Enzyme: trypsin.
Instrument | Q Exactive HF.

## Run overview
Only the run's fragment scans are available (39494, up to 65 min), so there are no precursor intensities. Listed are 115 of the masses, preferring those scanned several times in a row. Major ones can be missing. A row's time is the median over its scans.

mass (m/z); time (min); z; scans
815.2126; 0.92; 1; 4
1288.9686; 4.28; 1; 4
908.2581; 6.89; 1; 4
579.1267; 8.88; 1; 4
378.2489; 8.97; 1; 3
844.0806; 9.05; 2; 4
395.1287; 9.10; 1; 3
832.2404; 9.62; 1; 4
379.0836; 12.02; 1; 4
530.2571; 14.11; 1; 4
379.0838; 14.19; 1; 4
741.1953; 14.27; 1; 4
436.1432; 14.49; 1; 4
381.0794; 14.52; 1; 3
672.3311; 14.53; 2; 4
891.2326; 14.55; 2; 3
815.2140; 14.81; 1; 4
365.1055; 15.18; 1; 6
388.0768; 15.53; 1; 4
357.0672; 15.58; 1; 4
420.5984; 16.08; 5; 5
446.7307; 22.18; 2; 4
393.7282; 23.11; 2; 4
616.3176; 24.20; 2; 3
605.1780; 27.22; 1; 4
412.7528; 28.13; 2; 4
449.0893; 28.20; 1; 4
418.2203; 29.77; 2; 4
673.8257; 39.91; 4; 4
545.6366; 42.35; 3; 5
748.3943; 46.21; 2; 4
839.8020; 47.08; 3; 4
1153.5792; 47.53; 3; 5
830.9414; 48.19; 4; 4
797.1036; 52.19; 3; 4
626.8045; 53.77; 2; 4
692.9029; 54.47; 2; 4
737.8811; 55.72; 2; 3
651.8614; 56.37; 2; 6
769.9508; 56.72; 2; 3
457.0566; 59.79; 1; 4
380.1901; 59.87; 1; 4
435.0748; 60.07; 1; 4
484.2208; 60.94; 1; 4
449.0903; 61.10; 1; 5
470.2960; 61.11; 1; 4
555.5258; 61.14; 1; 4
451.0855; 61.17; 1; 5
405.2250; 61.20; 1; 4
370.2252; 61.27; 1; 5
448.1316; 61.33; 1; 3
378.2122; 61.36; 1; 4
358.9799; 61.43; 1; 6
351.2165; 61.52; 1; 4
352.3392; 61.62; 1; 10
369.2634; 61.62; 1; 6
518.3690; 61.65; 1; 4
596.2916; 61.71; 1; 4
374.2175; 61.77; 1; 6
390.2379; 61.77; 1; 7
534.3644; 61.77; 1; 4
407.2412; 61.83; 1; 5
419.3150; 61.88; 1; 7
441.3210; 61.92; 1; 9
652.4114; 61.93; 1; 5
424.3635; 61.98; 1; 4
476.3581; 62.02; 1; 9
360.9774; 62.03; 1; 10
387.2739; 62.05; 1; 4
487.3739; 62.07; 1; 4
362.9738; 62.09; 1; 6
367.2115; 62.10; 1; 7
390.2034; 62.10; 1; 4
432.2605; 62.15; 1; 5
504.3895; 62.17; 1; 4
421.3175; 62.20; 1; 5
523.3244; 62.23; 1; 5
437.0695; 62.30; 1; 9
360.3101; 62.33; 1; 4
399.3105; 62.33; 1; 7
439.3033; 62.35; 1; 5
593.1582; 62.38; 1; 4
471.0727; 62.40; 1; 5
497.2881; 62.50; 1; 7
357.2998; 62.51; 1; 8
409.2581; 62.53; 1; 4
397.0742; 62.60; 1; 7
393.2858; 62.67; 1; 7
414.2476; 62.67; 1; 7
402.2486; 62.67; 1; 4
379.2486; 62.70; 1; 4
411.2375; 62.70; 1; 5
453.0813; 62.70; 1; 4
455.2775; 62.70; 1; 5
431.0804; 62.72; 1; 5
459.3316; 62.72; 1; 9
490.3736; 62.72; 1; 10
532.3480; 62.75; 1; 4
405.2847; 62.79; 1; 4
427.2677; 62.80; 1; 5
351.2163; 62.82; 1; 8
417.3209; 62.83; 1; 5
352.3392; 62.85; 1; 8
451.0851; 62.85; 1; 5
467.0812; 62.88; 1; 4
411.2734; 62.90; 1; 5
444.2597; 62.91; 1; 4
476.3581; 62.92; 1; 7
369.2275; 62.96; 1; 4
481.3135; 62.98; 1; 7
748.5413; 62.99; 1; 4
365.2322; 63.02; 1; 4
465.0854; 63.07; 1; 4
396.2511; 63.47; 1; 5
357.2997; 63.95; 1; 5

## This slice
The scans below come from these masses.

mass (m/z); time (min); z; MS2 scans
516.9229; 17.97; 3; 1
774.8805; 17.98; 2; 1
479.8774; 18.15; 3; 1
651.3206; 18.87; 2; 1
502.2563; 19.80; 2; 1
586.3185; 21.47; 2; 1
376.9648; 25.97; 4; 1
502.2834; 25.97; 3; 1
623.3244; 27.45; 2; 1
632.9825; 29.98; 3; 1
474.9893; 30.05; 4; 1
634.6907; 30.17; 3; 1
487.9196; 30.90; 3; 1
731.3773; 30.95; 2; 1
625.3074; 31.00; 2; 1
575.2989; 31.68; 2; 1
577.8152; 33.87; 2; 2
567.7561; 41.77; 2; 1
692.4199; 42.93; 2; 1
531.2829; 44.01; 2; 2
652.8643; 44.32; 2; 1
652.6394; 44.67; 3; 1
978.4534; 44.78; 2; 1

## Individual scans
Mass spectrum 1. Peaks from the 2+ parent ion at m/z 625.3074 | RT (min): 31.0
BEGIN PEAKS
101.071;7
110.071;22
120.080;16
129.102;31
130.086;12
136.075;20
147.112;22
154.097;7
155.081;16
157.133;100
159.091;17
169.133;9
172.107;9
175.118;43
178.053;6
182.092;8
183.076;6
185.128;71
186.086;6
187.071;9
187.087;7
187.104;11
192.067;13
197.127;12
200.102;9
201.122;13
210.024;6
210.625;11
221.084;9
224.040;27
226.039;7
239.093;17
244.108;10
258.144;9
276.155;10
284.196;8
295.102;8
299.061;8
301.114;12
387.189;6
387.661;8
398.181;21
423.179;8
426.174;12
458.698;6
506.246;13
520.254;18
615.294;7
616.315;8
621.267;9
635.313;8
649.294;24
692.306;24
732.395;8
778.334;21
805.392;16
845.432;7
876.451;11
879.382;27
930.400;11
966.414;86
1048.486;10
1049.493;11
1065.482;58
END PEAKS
Sequence: AIVSTEEMVDR
How sure: high, 99%
Peak labels:
a2	157.13
y1	175.12
b2	185.13
b3	284.20
y4	520.25
y5	649.29
y6	778.33
y7	879.38
y8	966.41
y9	1065.48

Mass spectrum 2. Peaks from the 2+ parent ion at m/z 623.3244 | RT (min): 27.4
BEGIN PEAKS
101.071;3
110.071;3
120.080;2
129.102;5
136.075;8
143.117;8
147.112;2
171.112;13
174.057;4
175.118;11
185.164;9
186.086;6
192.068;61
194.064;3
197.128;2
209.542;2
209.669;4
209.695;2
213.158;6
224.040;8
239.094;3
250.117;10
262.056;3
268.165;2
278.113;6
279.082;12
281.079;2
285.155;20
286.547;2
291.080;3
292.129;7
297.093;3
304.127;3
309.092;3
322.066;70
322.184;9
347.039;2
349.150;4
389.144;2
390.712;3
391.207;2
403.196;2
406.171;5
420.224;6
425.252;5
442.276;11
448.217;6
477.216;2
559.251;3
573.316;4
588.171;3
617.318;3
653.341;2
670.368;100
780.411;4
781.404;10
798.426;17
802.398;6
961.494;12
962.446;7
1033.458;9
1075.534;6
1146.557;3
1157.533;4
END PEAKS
Sequence: VANYQPMPVAR
How sure: high, 99%
Peak labels:
imm Q	101.07
imm Y	136.08
a2	143.12
b2	171.11
y1	175.12
int(AN)	186.09
int(PV)	197.13
int(NY-CO)	250.12
int(PVA)	268.17
int(NY)	278.11
b3	285.16
int(YQ)	292.13
int(ANY)	349.15
y7-NH3²⁺	391.21
int(NYQ)	406.17
a4	420.22
y4-NH3	425.25
y4	442.28
b4	448.22
b5-NH3	559.25
y5	573.32
y6-NH3	653.34
y6	670.37
y7-NH3	781.40
y7	798.43
y8	961.49
y9	1075.53

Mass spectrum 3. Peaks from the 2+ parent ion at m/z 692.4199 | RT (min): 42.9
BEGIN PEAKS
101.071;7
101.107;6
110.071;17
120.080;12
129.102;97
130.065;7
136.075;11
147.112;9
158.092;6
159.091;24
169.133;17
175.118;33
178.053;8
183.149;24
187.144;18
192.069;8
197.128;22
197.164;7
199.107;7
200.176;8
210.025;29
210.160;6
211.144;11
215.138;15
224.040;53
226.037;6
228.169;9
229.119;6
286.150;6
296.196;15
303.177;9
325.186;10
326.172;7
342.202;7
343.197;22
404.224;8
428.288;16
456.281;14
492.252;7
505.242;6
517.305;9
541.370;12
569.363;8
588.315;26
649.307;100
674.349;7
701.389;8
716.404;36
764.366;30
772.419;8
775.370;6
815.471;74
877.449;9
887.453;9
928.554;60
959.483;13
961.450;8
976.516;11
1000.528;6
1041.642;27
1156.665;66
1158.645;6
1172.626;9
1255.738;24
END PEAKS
Sequence: KVDIIVQALTGAR
How sure: high, 99%
Peak labels:
imm Q	101.07
a1	101.11
y1-NH3	158.09
y1	175.12
a2	200.18
b2-H2O	210.16
b2-NH3	211.14
b2	228.17
y3-NH3	286.15
y3	303.18
b3-H2O	325.19
b3-NH3	326.17
int(DII)	342.20
b3	343.20
y4	404.22
a4	428.29
b4	456.28
y5	517.31
a5	541.37
b5	569.36
y7	716.40
y8	815.47
y9	928.55
y10	1041.64
y11	1156.67
y12	1255.74

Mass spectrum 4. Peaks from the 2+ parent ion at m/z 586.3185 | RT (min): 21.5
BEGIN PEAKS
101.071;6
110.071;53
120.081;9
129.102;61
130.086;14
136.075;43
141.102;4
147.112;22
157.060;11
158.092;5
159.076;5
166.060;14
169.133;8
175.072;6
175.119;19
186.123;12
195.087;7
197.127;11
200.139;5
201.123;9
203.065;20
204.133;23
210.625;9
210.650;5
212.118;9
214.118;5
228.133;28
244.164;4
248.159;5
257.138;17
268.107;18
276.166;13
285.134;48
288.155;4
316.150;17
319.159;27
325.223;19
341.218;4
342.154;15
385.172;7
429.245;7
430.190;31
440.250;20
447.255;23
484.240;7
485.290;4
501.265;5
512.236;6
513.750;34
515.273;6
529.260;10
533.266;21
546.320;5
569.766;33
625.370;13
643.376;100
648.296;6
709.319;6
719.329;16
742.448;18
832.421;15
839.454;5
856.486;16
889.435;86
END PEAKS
Sequence: SDLNVPVKDGK
How sure: high, 99%
Peak labels:
y1-H2O	129.10
y1-NH3	130.09
y1	147.11
a2	175.07
y2-H2O	186.12
b2	203.07
y2	204.13
a3	288.16
b3	316.15
y3	319.16
int(PVK)	325.22
y4-H2O	429.25
b4	430.19
int(PVKD)	440.25
y4	447.26
y9²⁺	485.29
a5	501.27
b5-NH3	512.24
b5	529.26
y5	546.32
y6-H2O	625.37
y6	643.38
y7	742.45
y8-NH3	839.45
y8	856.49
Likely co-fragmented peptide: FHGLADQETR [z=2] - y1 175.12, y2 276.17, b2 285.13, b3 342.15, y4 533.27, y5 648.30, y6 719.33, y8 889.44

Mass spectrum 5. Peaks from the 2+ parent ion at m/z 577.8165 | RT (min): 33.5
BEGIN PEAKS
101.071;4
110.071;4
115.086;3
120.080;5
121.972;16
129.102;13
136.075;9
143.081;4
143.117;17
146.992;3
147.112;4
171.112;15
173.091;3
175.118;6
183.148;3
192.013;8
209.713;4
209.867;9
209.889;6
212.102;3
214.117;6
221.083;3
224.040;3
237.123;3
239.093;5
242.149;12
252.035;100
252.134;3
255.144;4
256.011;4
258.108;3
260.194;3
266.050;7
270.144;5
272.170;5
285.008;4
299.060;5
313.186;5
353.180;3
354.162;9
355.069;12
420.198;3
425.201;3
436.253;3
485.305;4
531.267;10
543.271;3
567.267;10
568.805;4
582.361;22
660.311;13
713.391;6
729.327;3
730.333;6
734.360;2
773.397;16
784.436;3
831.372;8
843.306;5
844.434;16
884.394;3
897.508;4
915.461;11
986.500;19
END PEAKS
Sequence: QELAMPPQIK
How sure: fairly high, 90%
Peak labels:
a1	101.07
y1-H2O	129.10
y1	147.11
b2	258.11
y2	260.19
b3-H2O	353.18
b3-NH3	354.16
b4-NH3	425.20
y4	485.31
parent-H2O²⁺	568.81
y5	582.36
y6	713.39
y7	784.44
y8	897.51
Likely co-fragmented peptide: AVAAALEQMPR [z=2] - b2 171.11, y1 175.12, b3 242.15, y2 272.17, b4 313.19, y4 531.27, y5 660.31, y6 773.40, y7 844.43, y8 915.46, y9 986.50

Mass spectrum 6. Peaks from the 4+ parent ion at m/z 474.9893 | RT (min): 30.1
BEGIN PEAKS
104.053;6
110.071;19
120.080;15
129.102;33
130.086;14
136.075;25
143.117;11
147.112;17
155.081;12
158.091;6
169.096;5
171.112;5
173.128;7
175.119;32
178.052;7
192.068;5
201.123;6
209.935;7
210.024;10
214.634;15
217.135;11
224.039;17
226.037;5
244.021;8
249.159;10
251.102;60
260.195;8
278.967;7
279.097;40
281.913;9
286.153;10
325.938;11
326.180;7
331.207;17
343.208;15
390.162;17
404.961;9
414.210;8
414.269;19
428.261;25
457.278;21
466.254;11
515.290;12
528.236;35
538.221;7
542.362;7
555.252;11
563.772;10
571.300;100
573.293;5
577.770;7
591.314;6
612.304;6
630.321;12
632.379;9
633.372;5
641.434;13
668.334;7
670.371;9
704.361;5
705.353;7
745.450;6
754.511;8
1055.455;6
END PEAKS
Sequence: LYHFQHGGDVIDSPGVR
How sure: high, 99%
Peak labels:
imm H	110.07
imm F	120.08
imm Y	136.08
y1-NH3	158.09
y1	175.12
y4²⁺	214.63
a2	249.16
y3	331.21
b3	414.21
y4	428.26
y5	515.29
b9²⁺	528.24
b10²⁺	577.77
y6-H2O	612.30
y6	630.32
b9	1055.46

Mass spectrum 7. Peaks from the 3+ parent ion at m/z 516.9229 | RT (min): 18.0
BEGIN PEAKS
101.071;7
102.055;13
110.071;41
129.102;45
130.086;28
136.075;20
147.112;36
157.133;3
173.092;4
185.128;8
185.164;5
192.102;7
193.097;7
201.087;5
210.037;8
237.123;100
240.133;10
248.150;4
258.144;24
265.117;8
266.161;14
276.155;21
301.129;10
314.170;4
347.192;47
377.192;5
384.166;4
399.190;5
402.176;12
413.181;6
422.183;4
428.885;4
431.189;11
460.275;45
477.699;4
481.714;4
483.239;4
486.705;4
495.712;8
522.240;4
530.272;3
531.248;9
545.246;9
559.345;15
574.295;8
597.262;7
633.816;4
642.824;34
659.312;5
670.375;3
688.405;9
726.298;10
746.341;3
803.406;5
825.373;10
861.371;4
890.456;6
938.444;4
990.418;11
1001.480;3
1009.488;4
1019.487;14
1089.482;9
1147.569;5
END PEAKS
Sequence: TYHKESDEVIAEK
How sure: high, 99%
Peak labels:
imm E	102.06
imm H	110.07
y1-H2O	129.10
y1-NH3	130.09
imm Y	136.08
y1	147.11
int(IA-CO)	157.13
int(AE-CO)	173.09
int(IA)	185.13
int(AE)	201.09
a2	237.12
y2-H2O	258.14
b2	265.12
int(HK)	266.16
y2	276.16
int(YH)	301.13
int(IAE)	314.17
y3	347.19
b3-H2O	384.17
b3	402.18
b7-H2O²⁺	422.18
y11³⁺	428.89
b7²⁺	431.19
y4	460.28
y12³⁺	483.24
b8-H2O²⁺	486.71
b8²⁺	495.71
b4	530.27
b9²⁺	545.25
y5	559.35
y10²⁺	574.30
y11-H2O²⁺	633.82
y11²⁺	642.82
b5	659.31
y6-H2O	670.38
b6	746.34
y7	803.41
b7	861.37
b8	990.42
y9-H2O	1001.48
y9	1019.49
b9	1089.48

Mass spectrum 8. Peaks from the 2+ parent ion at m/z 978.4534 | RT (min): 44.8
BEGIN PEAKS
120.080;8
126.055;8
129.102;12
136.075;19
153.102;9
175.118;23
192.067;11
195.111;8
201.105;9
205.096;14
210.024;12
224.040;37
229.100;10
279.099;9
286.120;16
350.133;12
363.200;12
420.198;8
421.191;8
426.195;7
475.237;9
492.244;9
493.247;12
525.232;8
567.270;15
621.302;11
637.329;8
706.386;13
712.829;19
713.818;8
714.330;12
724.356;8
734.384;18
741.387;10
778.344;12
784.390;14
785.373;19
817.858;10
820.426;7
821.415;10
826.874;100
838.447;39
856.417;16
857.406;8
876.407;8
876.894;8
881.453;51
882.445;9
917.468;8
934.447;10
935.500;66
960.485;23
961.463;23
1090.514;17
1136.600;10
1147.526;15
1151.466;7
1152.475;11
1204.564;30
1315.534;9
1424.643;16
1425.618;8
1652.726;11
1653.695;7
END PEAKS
Sequence: FGVPMGYGGPHAAFFAC[+71.0371]R
How sure: fairly high, 90%
Peak labels:
imm F	120.08
imm Y	136.08
y1	175.12
b2	205.10
int(PMG)	286.12
y3	420.20
y4	567.27
y13²⁺	712.83
y5	714.33
y14²⁺	778.34
y6	785.37
y15²⁺	826.87
y7	856.42
y16²⁺	876.41
y9	1090.51
y10	1147.53
y11	1204.56
y13	1424.64
y15	1652.73

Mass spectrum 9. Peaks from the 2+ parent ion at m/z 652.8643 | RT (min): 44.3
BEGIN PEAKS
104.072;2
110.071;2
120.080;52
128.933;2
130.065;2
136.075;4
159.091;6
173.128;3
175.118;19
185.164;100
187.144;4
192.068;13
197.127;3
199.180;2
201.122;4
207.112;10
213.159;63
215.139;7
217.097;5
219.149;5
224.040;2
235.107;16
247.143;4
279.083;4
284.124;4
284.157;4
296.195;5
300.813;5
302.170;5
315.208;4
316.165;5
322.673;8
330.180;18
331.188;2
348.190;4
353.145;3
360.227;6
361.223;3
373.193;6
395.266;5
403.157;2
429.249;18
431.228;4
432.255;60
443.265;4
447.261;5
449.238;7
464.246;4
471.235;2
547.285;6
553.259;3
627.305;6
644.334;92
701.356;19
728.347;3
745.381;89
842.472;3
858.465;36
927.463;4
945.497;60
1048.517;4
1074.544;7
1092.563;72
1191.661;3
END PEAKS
Sequence: LVFSITPDASVR
How sure: high, 99%
Peak labels:
imm F	120.08
int(SI-CO)	173.13
y1	175.12
a2	185.16
int(IT-CO)	187.14
int(IT-H2O)	197.13
int(SI)	201.12
int(FS-CO)	207.11
b2	213.16
int(IT)	215.14
int(FS-H2O)	217.10
int(VF-CO)	219.15
int(FS)	235.11
int(VF)	247.14
int(PDA)	284.12
int(SIT-H2O)	284.16
int(SIT)	302.17
y6²⁺	322.67
int(FSI-H2O)	330.18
int(FSI)	348.19
b3	360.23
y7²⁺	373.19
b4-H2O	429.25
y4	432.26
b4	447.26
int(FSIT)	449.24
y9-H2O²⁺	464.25
y5	547.29
y6-NH3	627.31
y6	644.33
y7	745.38
y8	858.47
y9	945.50
y10	1092.56

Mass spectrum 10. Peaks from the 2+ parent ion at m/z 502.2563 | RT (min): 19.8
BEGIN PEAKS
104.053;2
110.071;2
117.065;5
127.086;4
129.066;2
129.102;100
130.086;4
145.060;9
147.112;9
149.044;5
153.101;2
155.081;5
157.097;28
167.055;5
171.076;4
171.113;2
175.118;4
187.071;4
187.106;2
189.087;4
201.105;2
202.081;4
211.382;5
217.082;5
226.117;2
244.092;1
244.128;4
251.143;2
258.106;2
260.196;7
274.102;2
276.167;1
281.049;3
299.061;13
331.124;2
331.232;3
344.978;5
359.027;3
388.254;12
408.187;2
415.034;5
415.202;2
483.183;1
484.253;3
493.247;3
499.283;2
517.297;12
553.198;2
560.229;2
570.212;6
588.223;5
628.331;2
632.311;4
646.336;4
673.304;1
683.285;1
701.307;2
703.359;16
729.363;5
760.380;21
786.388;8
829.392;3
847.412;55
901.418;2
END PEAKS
Sequence: GVSGGEEGALK
How sure: high, 99%
Peak labels:
int(SG-CO)	117.07
int(GA)	129.07
a2	129.10
y1-NH3	130.09
int(SG)	145.06
y1	147.11
b2	157.10
int(GE)	187.07
int(VS)	187.11
int(SGG)	202.08
b3-H2O	226.12
int(GGE)	244.09
b3	244.13
int(EGA)	258.11
y2	260.20
int(SGGE)	331.12
y3	331.23
y4	388.25
y9-H2O²⁺	415.20
parent-H2O²⁺	493.25
y5-H2O	499.28
y5	517.30
y6-H2O	628.33
y6	646.34
y7	703.36
y8	760.38
y9	847.41

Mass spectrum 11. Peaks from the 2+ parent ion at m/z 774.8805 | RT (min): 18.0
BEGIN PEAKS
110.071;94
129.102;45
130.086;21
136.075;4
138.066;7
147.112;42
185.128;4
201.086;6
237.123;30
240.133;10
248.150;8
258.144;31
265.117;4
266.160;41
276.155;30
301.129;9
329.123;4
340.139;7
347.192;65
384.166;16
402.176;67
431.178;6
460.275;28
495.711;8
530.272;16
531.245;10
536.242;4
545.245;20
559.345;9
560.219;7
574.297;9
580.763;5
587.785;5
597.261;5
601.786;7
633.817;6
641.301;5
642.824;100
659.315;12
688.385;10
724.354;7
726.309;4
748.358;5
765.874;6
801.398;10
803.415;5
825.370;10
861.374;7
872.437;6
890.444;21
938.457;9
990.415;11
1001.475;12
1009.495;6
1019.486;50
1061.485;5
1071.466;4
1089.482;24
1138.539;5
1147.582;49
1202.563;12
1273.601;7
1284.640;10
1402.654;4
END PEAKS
The same neutral mass as scan 7, in a different charge state and at about the same time. Shared peaks include that scan's y2, y3, y4, y5, y7, y9, y10²⁺ and y11²⁺.
Sequence: TYHKESDEVIAEK
How sure: high, 99%
Peak labels:
imm H	110.07
y1-H2O	129.10
y1-NH3	130.09
imm Y	136.08
y1	147.11
int(IA)	185.13
int(AE)	201.09
a2	237.12
y2-H2O	258.14
b2	265.12
int(HK)	266.16
y2	276.16
int(YH)	301.13
y3	347.19
b3-H2O	384.17
b3	402.18
int(SDEV)	431.18
y4	460.28
b8²⁺	495.71
b4	530.27
b9-H2O²⁺	536.24
b9²⁺	545.25
y5	559.35
y10²⁺	574.30
b10²⁺	601.79
y11-H2O²⁺	633.82
b5-H2O	641.30
y11²⁺	642.82
b5	659.32
y6	688.39
y12²⁺	724.35
parent-H2O²⁺	765.87
y7	803.42
b7	861.37
y8-H2O	872.44
y8	890.44
b8	990.42
y9-H2O	1001.48
y9	1019.49
a9	1061.49
b9-H2O	1071.47
b9	1089.48
y10	1147.58
b10	1202.56
b11	1273.60
y11	1284.64
b12	1402.65

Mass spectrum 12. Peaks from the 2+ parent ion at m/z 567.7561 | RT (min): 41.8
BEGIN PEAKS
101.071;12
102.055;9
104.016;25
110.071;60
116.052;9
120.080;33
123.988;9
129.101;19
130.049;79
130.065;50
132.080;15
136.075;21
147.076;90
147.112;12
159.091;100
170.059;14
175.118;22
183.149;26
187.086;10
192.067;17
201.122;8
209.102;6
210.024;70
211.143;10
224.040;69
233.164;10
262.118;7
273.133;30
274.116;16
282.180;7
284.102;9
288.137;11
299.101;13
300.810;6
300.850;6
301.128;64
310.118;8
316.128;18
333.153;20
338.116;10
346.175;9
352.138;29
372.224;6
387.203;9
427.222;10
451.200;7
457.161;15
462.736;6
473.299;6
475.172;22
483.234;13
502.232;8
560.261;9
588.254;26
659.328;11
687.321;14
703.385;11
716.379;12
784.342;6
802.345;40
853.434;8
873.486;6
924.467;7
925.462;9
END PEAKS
Sequence: HYC[+71.0371]LVDWQ
How sure: fairly high, 90%
Peak labels:
imm Q	101.07
imm H	110.07
y1-NH3	130.05
imm Y	136.08
y1	147.08
imm W	159.09
a2	273.13
int(C[+71.0371]L)	288.14
b2	301.13
int(YC[+71.0371]-CO)	310.12
y2-NH3	316.13
y2	333.15
int(YC[+71.0371])	338.12
int(C[+71.0371]LV)	387.20
int(YC[+71.0371]L)	451.20
b3-H2O	457.16
b3	475.17
int(C[+71.0371]LVD)	502.23
a4	560.26
b4	588.25
a5	659.33
b5	687.32
b6-H2O	784.34
b6	802.35

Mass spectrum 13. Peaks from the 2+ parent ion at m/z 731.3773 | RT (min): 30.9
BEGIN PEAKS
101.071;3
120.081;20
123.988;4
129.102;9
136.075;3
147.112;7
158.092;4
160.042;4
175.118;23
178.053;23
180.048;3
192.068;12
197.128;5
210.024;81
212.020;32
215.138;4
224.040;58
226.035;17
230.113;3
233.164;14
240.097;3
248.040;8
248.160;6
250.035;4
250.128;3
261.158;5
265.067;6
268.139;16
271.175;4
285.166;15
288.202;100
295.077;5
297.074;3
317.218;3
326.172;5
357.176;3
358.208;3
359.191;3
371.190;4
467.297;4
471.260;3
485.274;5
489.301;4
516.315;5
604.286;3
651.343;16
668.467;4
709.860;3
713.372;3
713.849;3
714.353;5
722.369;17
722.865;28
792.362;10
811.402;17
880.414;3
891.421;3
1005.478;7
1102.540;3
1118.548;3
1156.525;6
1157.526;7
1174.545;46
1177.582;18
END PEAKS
Sequence: QRPTVNDTFDLR
How sure: fairly high, 90%
Peak labels:
a1	101.07
imm F	120.08
y1-NH3	158.09
y1	175.12
b2-NH3	268.14
y2-NH3	271.18
b2	285.17
y2	288.20
y5	651.34
parent-H2O²⁺	722.37
parent-NH3²⁺	722.87
b7	811.40
y7	880.41
b10-H2O	1156.53
b10-NH3	1157.53
b10	1174.55
y10	1177.58

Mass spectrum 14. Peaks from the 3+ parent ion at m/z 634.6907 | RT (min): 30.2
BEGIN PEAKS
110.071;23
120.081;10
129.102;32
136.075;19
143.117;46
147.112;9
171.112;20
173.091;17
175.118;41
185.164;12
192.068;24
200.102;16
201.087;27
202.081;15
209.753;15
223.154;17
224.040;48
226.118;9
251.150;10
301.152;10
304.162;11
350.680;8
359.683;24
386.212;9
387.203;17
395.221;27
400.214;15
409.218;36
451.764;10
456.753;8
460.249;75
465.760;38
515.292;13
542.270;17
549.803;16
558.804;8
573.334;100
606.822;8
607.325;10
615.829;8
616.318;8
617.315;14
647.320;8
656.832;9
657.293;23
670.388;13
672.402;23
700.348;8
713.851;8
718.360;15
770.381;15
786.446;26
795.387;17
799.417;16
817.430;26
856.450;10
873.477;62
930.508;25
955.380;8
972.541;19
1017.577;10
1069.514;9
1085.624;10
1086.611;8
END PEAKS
Sequence: AVTAHHTVLVSNVIGVER
How sure: high, 99%
Peak labels:
imm H	110.07
a2	143.12
b2	171.11
int(TA)	173.09
y1	175.12
int(SN)	202.08
int(VSN)	301.15
y2	304.16
b7-H2O²⁺	350.68
b7²⁺	359.68
b8-H2O²⁺	400.21
b8²⁺	409.22
b9-H2O²⁺	456.75
y4	460.25
b9²⁺	465.76
b10²⁺	515.29
b11-H2O²⁺	549.80
b11²⁺	558.80
y5	573.33
b12-H2O²⁺	606.82
b12-NH3²⁺	607.33
b12²⁺	615.83
b6	617.32
y6	672.40
b7-H2O	700.35
b7	718.36
y7	786.45
b8-H2O	799.42
b8	817.43
y8-NH3	856.45
y8	873.48
b9	930.51
y9	972.54
y10	1085.62

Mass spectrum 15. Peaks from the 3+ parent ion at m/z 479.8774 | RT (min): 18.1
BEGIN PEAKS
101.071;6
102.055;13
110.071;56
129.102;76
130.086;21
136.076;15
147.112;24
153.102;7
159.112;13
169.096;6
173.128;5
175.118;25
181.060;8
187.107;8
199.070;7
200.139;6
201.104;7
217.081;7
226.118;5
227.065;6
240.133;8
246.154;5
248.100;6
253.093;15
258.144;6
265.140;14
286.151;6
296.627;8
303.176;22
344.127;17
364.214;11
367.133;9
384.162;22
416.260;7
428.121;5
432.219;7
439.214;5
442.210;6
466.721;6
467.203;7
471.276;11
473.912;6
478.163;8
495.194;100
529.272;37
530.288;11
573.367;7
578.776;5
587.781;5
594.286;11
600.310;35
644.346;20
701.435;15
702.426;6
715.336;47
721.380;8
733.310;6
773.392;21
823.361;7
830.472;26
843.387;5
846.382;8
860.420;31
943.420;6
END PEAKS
Sequence: HDGGQPMDAPEQR
How sure: high, 99%
Peak labels:
imm Q	101.07
imm E	102.06
imm H	110.07
int(AP)	169.10
y1	175.12
int(QP)	226.12
b5²⁺	248.10
b2	253.09
y4²⁺	265.14
y2-NH3	286.15
b6²⁺	296.63
y2	303.18
int(PMD)	344.13
b4	367.13
y3	432.22
b5-NH3	478.16
b5	495.19
y4	529.27
y5	600.31
y6	715.34
y7	846.38
y8	943.42

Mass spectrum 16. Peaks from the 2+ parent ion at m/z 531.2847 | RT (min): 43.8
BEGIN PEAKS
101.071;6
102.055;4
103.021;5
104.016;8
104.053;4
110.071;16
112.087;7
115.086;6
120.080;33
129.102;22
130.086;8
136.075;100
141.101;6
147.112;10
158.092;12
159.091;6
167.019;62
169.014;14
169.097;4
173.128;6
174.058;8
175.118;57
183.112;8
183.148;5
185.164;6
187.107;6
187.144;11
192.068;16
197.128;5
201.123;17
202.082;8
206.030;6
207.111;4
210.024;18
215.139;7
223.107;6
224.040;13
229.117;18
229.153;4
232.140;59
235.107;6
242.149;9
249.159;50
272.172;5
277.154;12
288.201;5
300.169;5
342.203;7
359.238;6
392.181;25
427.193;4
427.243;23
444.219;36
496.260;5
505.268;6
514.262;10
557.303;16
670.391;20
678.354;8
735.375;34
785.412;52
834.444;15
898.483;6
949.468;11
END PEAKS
Sequence: YLDLLPDGR
How sure: high, 98%
Peak labels:
imm R-NH3	112.09
imm Y	136.08
y1-NH3	158.09
y1	175.12
int(LD-CO)	201.12
int(LD)	229.12
y2	232.14
a2	249.16
b2	277.15
int(LDL)	342.20
b3	392.18
y4-NH3	427.19
y4	444.22
b4	505.27
y5	557.30
y6	670.39
y7	785.41

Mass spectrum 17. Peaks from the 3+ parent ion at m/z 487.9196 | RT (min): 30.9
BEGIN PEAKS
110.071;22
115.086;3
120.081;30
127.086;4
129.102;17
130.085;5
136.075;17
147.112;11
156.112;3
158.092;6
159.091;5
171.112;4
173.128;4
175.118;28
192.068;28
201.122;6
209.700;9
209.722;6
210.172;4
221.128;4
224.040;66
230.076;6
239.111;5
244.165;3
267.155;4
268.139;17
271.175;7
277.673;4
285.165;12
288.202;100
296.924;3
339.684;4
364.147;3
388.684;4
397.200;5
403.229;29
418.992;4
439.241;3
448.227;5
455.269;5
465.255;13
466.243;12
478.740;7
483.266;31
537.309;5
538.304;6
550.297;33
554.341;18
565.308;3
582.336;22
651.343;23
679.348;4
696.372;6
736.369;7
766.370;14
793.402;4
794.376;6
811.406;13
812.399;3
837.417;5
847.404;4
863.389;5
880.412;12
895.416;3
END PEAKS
The same neutral mass as scan 13, in a different charge state and at about the same time. Recurring here: that scan's b2, b7, y1, y2, y5 and y7.
Sequence: QRPTVNDTFDLR
How sure: high, 99%
Peak labels:
imm F	120.08
y1-NH3	158.09
int(TV-CO)	173.13
y1	175.12
int(TV)	201.12
int(ND)	230.08
b2-H2O	267.16
b2-NH3	268.14
y2-NH3	271.18
b2	285.17
y2	288.20
b6-H2O²⁺	339.68
int(DTF)	364.15
b7-H2O²⁺	397.20
y3	403.23
a4	455.27
b4-H2O	465.26
b4-NH3	466.24
b4	483.27
y4	550.30
a5	554.34
b5-NH3	565.31
b5	582.34
y5	651.34
b6-NH3	679.35
b6	696.37
y6	766.37
b7-NH3	794.38
b7	811.41
y7-NH3	863.39
y7	880.41
b8-NH3	895.42

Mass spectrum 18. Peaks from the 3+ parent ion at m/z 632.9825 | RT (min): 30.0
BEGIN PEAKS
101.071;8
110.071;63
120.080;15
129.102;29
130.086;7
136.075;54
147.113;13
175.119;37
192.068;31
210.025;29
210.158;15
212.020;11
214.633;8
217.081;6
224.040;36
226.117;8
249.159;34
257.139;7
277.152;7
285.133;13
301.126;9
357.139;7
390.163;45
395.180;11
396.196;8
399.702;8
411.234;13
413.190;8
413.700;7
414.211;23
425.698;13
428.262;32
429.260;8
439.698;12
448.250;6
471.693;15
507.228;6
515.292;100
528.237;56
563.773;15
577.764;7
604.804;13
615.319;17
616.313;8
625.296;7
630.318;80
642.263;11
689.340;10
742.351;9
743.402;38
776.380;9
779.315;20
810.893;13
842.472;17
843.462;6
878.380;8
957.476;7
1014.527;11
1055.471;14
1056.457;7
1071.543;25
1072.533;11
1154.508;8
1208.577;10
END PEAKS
Same neutral mass as scan 6, at another charge and at about the same time. Recurring here: that scan's b9, b9²⁺, b10²⁺, y1, y4, y4²⁺, y5 and y6.
Sequence: LYHFQHGGDVIDSPGVR
How sure: high, 99%
Peak labels:
imm Q	101.07
imm H	110.07
imm F	120.08
imm Y	136.08
y1	175.12
y4²⁺	214.63
a2	249.16
int(HF-CO)	257.14
b2	277.15
int(HF)	285.13
int(YH)	301.13
int(DSPG)	357.14
b3-H2O	396.20
y4-NH3	411.23
int(HFQ)	413.19
b6²⁺	413.70
b3	414.21
y4	428.26
y5	515.29
b9²⁺	528.24
b10²⁺	577.76
y12²⁺	604.80
y6	630.32
b5	689.34
y7	743.40
y15²⁺	810.89
y8	842.47
y10	1014.53
b9	1055.47
y11	1071.54

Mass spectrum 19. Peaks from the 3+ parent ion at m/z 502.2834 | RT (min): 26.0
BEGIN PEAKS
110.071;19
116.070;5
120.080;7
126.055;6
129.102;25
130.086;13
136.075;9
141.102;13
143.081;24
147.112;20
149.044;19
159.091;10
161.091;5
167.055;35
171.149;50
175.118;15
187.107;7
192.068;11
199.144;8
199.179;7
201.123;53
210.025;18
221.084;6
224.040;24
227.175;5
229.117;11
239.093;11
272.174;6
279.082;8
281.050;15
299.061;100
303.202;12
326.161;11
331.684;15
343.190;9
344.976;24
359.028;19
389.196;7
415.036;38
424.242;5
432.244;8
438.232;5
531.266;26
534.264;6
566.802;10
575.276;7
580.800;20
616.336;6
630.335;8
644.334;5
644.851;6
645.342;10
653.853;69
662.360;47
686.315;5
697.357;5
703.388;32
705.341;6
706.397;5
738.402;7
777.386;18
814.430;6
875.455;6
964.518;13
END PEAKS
Sequence: VVWRPGLGAHEGVK
How sure: high, 99%
Peak labels:
imm H	110.07
y1-H2O	129.10
y1-NH3	130.09
y1	147.11
imm W	159.09
a2	171.15
b2	199.14
y3	303.20
y4	432.24
b12²⁺	630.34
y12-H2O²⁺	644.85
y12-NH3²⁺	645.34
y12²⁺	653.85
y7	697.36
y13²⁺	703.39
y10	964.52

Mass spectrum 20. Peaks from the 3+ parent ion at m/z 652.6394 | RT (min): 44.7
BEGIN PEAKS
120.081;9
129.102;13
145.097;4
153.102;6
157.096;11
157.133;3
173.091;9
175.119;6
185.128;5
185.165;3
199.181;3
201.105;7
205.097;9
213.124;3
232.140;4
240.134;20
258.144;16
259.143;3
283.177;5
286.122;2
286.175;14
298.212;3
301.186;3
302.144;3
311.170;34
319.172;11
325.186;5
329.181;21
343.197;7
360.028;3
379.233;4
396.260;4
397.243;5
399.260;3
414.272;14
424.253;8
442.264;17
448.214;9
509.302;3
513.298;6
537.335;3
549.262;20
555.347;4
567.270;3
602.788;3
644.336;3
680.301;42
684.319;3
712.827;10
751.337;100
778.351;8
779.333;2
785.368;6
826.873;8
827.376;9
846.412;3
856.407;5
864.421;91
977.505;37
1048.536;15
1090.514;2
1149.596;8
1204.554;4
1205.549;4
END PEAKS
Same neutral mass as scan 8, at another charge and at about the same time. Shared peaks include scan 8's y4, y6, y7, y9, y11, y13²⁺, y14²⁺ and y15²⁺.
Sequence: FGVPMGYGGPHAAFFAC[+71.0371]R
How sure: fairly high, 90%
Peak labels:
imm F	120.08
y1	175.12
b2	205.10
y4	567.27
y11²⁺	602.79
y12²⁺	684.32
y13²⁺	712.83
y14²⁺	778.35
y6	785.37
y15²⁺	826.87
y15²⁺ iso1	827.38
y7	856.41
y9	1090.51
y11	1204.55
y11 iso1	1205.55
Likely co-fragmented peptide: GVTALIAMTESGR [z=2] - b2 157.10, y2 232.14, b3 258.14, y3 319.17, b4 329.18, b5 442.26, y4 448.21, y5 549.26, b6 555.35, y6 680.30, y7 751.34, y8 864.42, y9 977.51, y10 1048.54, y11 1149.60

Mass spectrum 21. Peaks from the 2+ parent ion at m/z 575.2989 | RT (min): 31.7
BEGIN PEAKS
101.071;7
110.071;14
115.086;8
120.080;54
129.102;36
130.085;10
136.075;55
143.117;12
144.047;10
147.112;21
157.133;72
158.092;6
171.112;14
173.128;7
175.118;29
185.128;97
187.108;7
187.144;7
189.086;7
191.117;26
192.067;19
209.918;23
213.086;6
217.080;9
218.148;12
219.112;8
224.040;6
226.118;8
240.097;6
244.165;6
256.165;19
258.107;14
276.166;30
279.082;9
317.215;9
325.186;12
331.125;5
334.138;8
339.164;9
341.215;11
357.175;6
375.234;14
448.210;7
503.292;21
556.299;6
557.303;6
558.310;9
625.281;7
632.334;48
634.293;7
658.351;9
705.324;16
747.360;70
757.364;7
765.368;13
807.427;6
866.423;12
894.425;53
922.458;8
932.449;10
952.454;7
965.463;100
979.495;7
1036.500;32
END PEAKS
Sequence: LAAFDEQVTR
How sure: high, 99%
Peak labels:
imm Q	101.07
imm F	120.08
a2	157.13
y1-NH3	158.09
y1	175.12
b2	185.13
int(AF-CO)	191.12
int(AF)	219.11
int(EQ-H2O)	240.10
b3	256.17
int(EQ)	258.11
y2	276.17
int(AFD)	334.14
int(EQV-H2O)	339.16
int(EQV)	357.18
y3	375.23
y4	503.29
y5	632.33
y6	747.36
y7	894.43
y8	965.46
y9	1036.50

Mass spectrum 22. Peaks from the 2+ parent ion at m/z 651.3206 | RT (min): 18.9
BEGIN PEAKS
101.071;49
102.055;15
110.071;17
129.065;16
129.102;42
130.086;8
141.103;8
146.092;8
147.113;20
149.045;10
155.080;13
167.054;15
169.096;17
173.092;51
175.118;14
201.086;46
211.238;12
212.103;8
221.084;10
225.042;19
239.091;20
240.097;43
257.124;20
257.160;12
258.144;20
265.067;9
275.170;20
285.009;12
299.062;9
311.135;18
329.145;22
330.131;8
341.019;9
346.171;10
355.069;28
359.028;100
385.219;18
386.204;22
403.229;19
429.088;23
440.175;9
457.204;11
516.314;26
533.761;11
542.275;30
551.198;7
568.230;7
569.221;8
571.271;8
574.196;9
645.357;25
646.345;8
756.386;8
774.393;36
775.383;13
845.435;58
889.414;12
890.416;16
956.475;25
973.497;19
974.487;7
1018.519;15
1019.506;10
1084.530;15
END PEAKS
Sequence: AEQQAEELQQK
How sure: high, 99%
Peak labels:
imm Q	101.07
imm E	102.06
y1-H2O	129.10
y1-NH3	130.09
y1	147.11
a2	173.09
b2	201.09
int(QQ)	257.12
y2-H2O	257.16
y2-NH3	258.14
y2	275.17
b3-H2O	311.14
b3	329.15
int(AEE)	330.13
y3-H2O	385.22
y3-NH3	386.20
y3	403.23
b4-NH3	440.18
b4	457.20
y4	516.31
y9-H2O²⁺	542.28
y5	645.36
y6-H2O	756.39
y6	774.39
y7	845.44
y8-NH3	956.48
y8	973.50
y9-NH3	1084.53

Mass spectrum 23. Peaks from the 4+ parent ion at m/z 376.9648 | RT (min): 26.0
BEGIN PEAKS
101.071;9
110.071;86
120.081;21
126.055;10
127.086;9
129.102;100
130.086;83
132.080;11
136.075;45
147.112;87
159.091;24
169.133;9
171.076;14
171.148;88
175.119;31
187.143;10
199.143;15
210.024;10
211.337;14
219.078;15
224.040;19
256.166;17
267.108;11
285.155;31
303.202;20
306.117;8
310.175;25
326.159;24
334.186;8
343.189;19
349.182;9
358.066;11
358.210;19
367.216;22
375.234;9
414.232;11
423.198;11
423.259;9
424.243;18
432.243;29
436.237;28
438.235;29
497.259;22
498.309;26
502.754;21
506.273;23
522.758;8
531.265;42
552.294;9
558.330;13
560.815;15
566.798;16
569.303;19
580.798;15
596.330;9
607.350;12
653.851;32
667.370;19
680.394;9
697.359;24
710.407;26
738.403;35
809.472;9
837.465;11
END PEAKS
Same neutral mass as scan 19, at another charge and at about the same time. Shared peaks include that scan's b2, y1, y3, y4, y7 and y12²⁺.
Sequence: VVWRPGLGAHEGVK
How sure: high, 99%
Peak labels:
imm H	110.07
y1-H2O	129.10
y1-NH3	130.09
y1	147.11
imm W	159.09
a2	171.15
b2	199.14
int(HE)	267.11
y5²⁺	285.16
y3	303.20
int(WR)	343.19
y7²⁺	349.18
b3-H2O	367.22
y4-H2O	414.23
int(HEGV)	423.20
b8-H2O²⁺	424.24
y4	432.24
y12³⁺	436.24
int(WRPG)	497.26
y11-NH3²⁺	552.29
y11²⁺	560.82
y5	569.30
y12²⁺	653.85
y7	697.36

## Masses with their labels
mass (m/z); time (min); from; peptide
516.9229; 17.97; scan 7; TYHKESDEVIAEK
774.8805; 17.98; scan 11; TYHKESDEVIAEK
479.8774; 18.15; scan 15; HDGGQPMDAPEQR
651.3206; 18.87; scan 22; AEQQAEELQQK
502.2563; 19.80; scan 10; GVSGGEEGALK
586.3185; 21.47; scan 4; SDLNVPVKDGK
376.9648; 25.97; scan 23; VVWRPGLGAHEGVK
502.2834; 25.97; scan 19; VVWRPGLGAHEGVK
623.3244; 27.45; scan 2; VANYQPMPVAR
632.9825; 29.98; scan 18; LYHFQHGGDVIDSPGVR
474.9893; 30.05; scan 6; LYHFQHGGDVIDSPGVR
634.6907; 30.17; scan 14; AVTAHHTVLVSNVIGVER
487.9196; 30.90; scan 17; QRPTVNDTFDLR
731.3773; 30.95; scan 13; QRPTVNDTFDLR
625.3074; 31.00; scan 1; AIVSTEEMVDR
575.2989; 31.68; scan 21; LAAFDEQVTR
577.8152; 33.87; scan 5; QELAMPPQIK
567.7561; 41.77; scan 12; HYC[+71.0371]LVDWQ
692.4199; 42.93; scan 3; KVDIIVQALTGAR
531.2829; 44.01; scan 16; YLDLLPDGR
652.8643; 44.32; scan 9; LVFSITPDASVR
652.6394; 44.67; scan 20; FGVPMGYGGPHAAFFAC[+71.0371]R
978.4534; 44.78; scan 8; FGVPMGYGGPHAAFFAC[+71.0371]R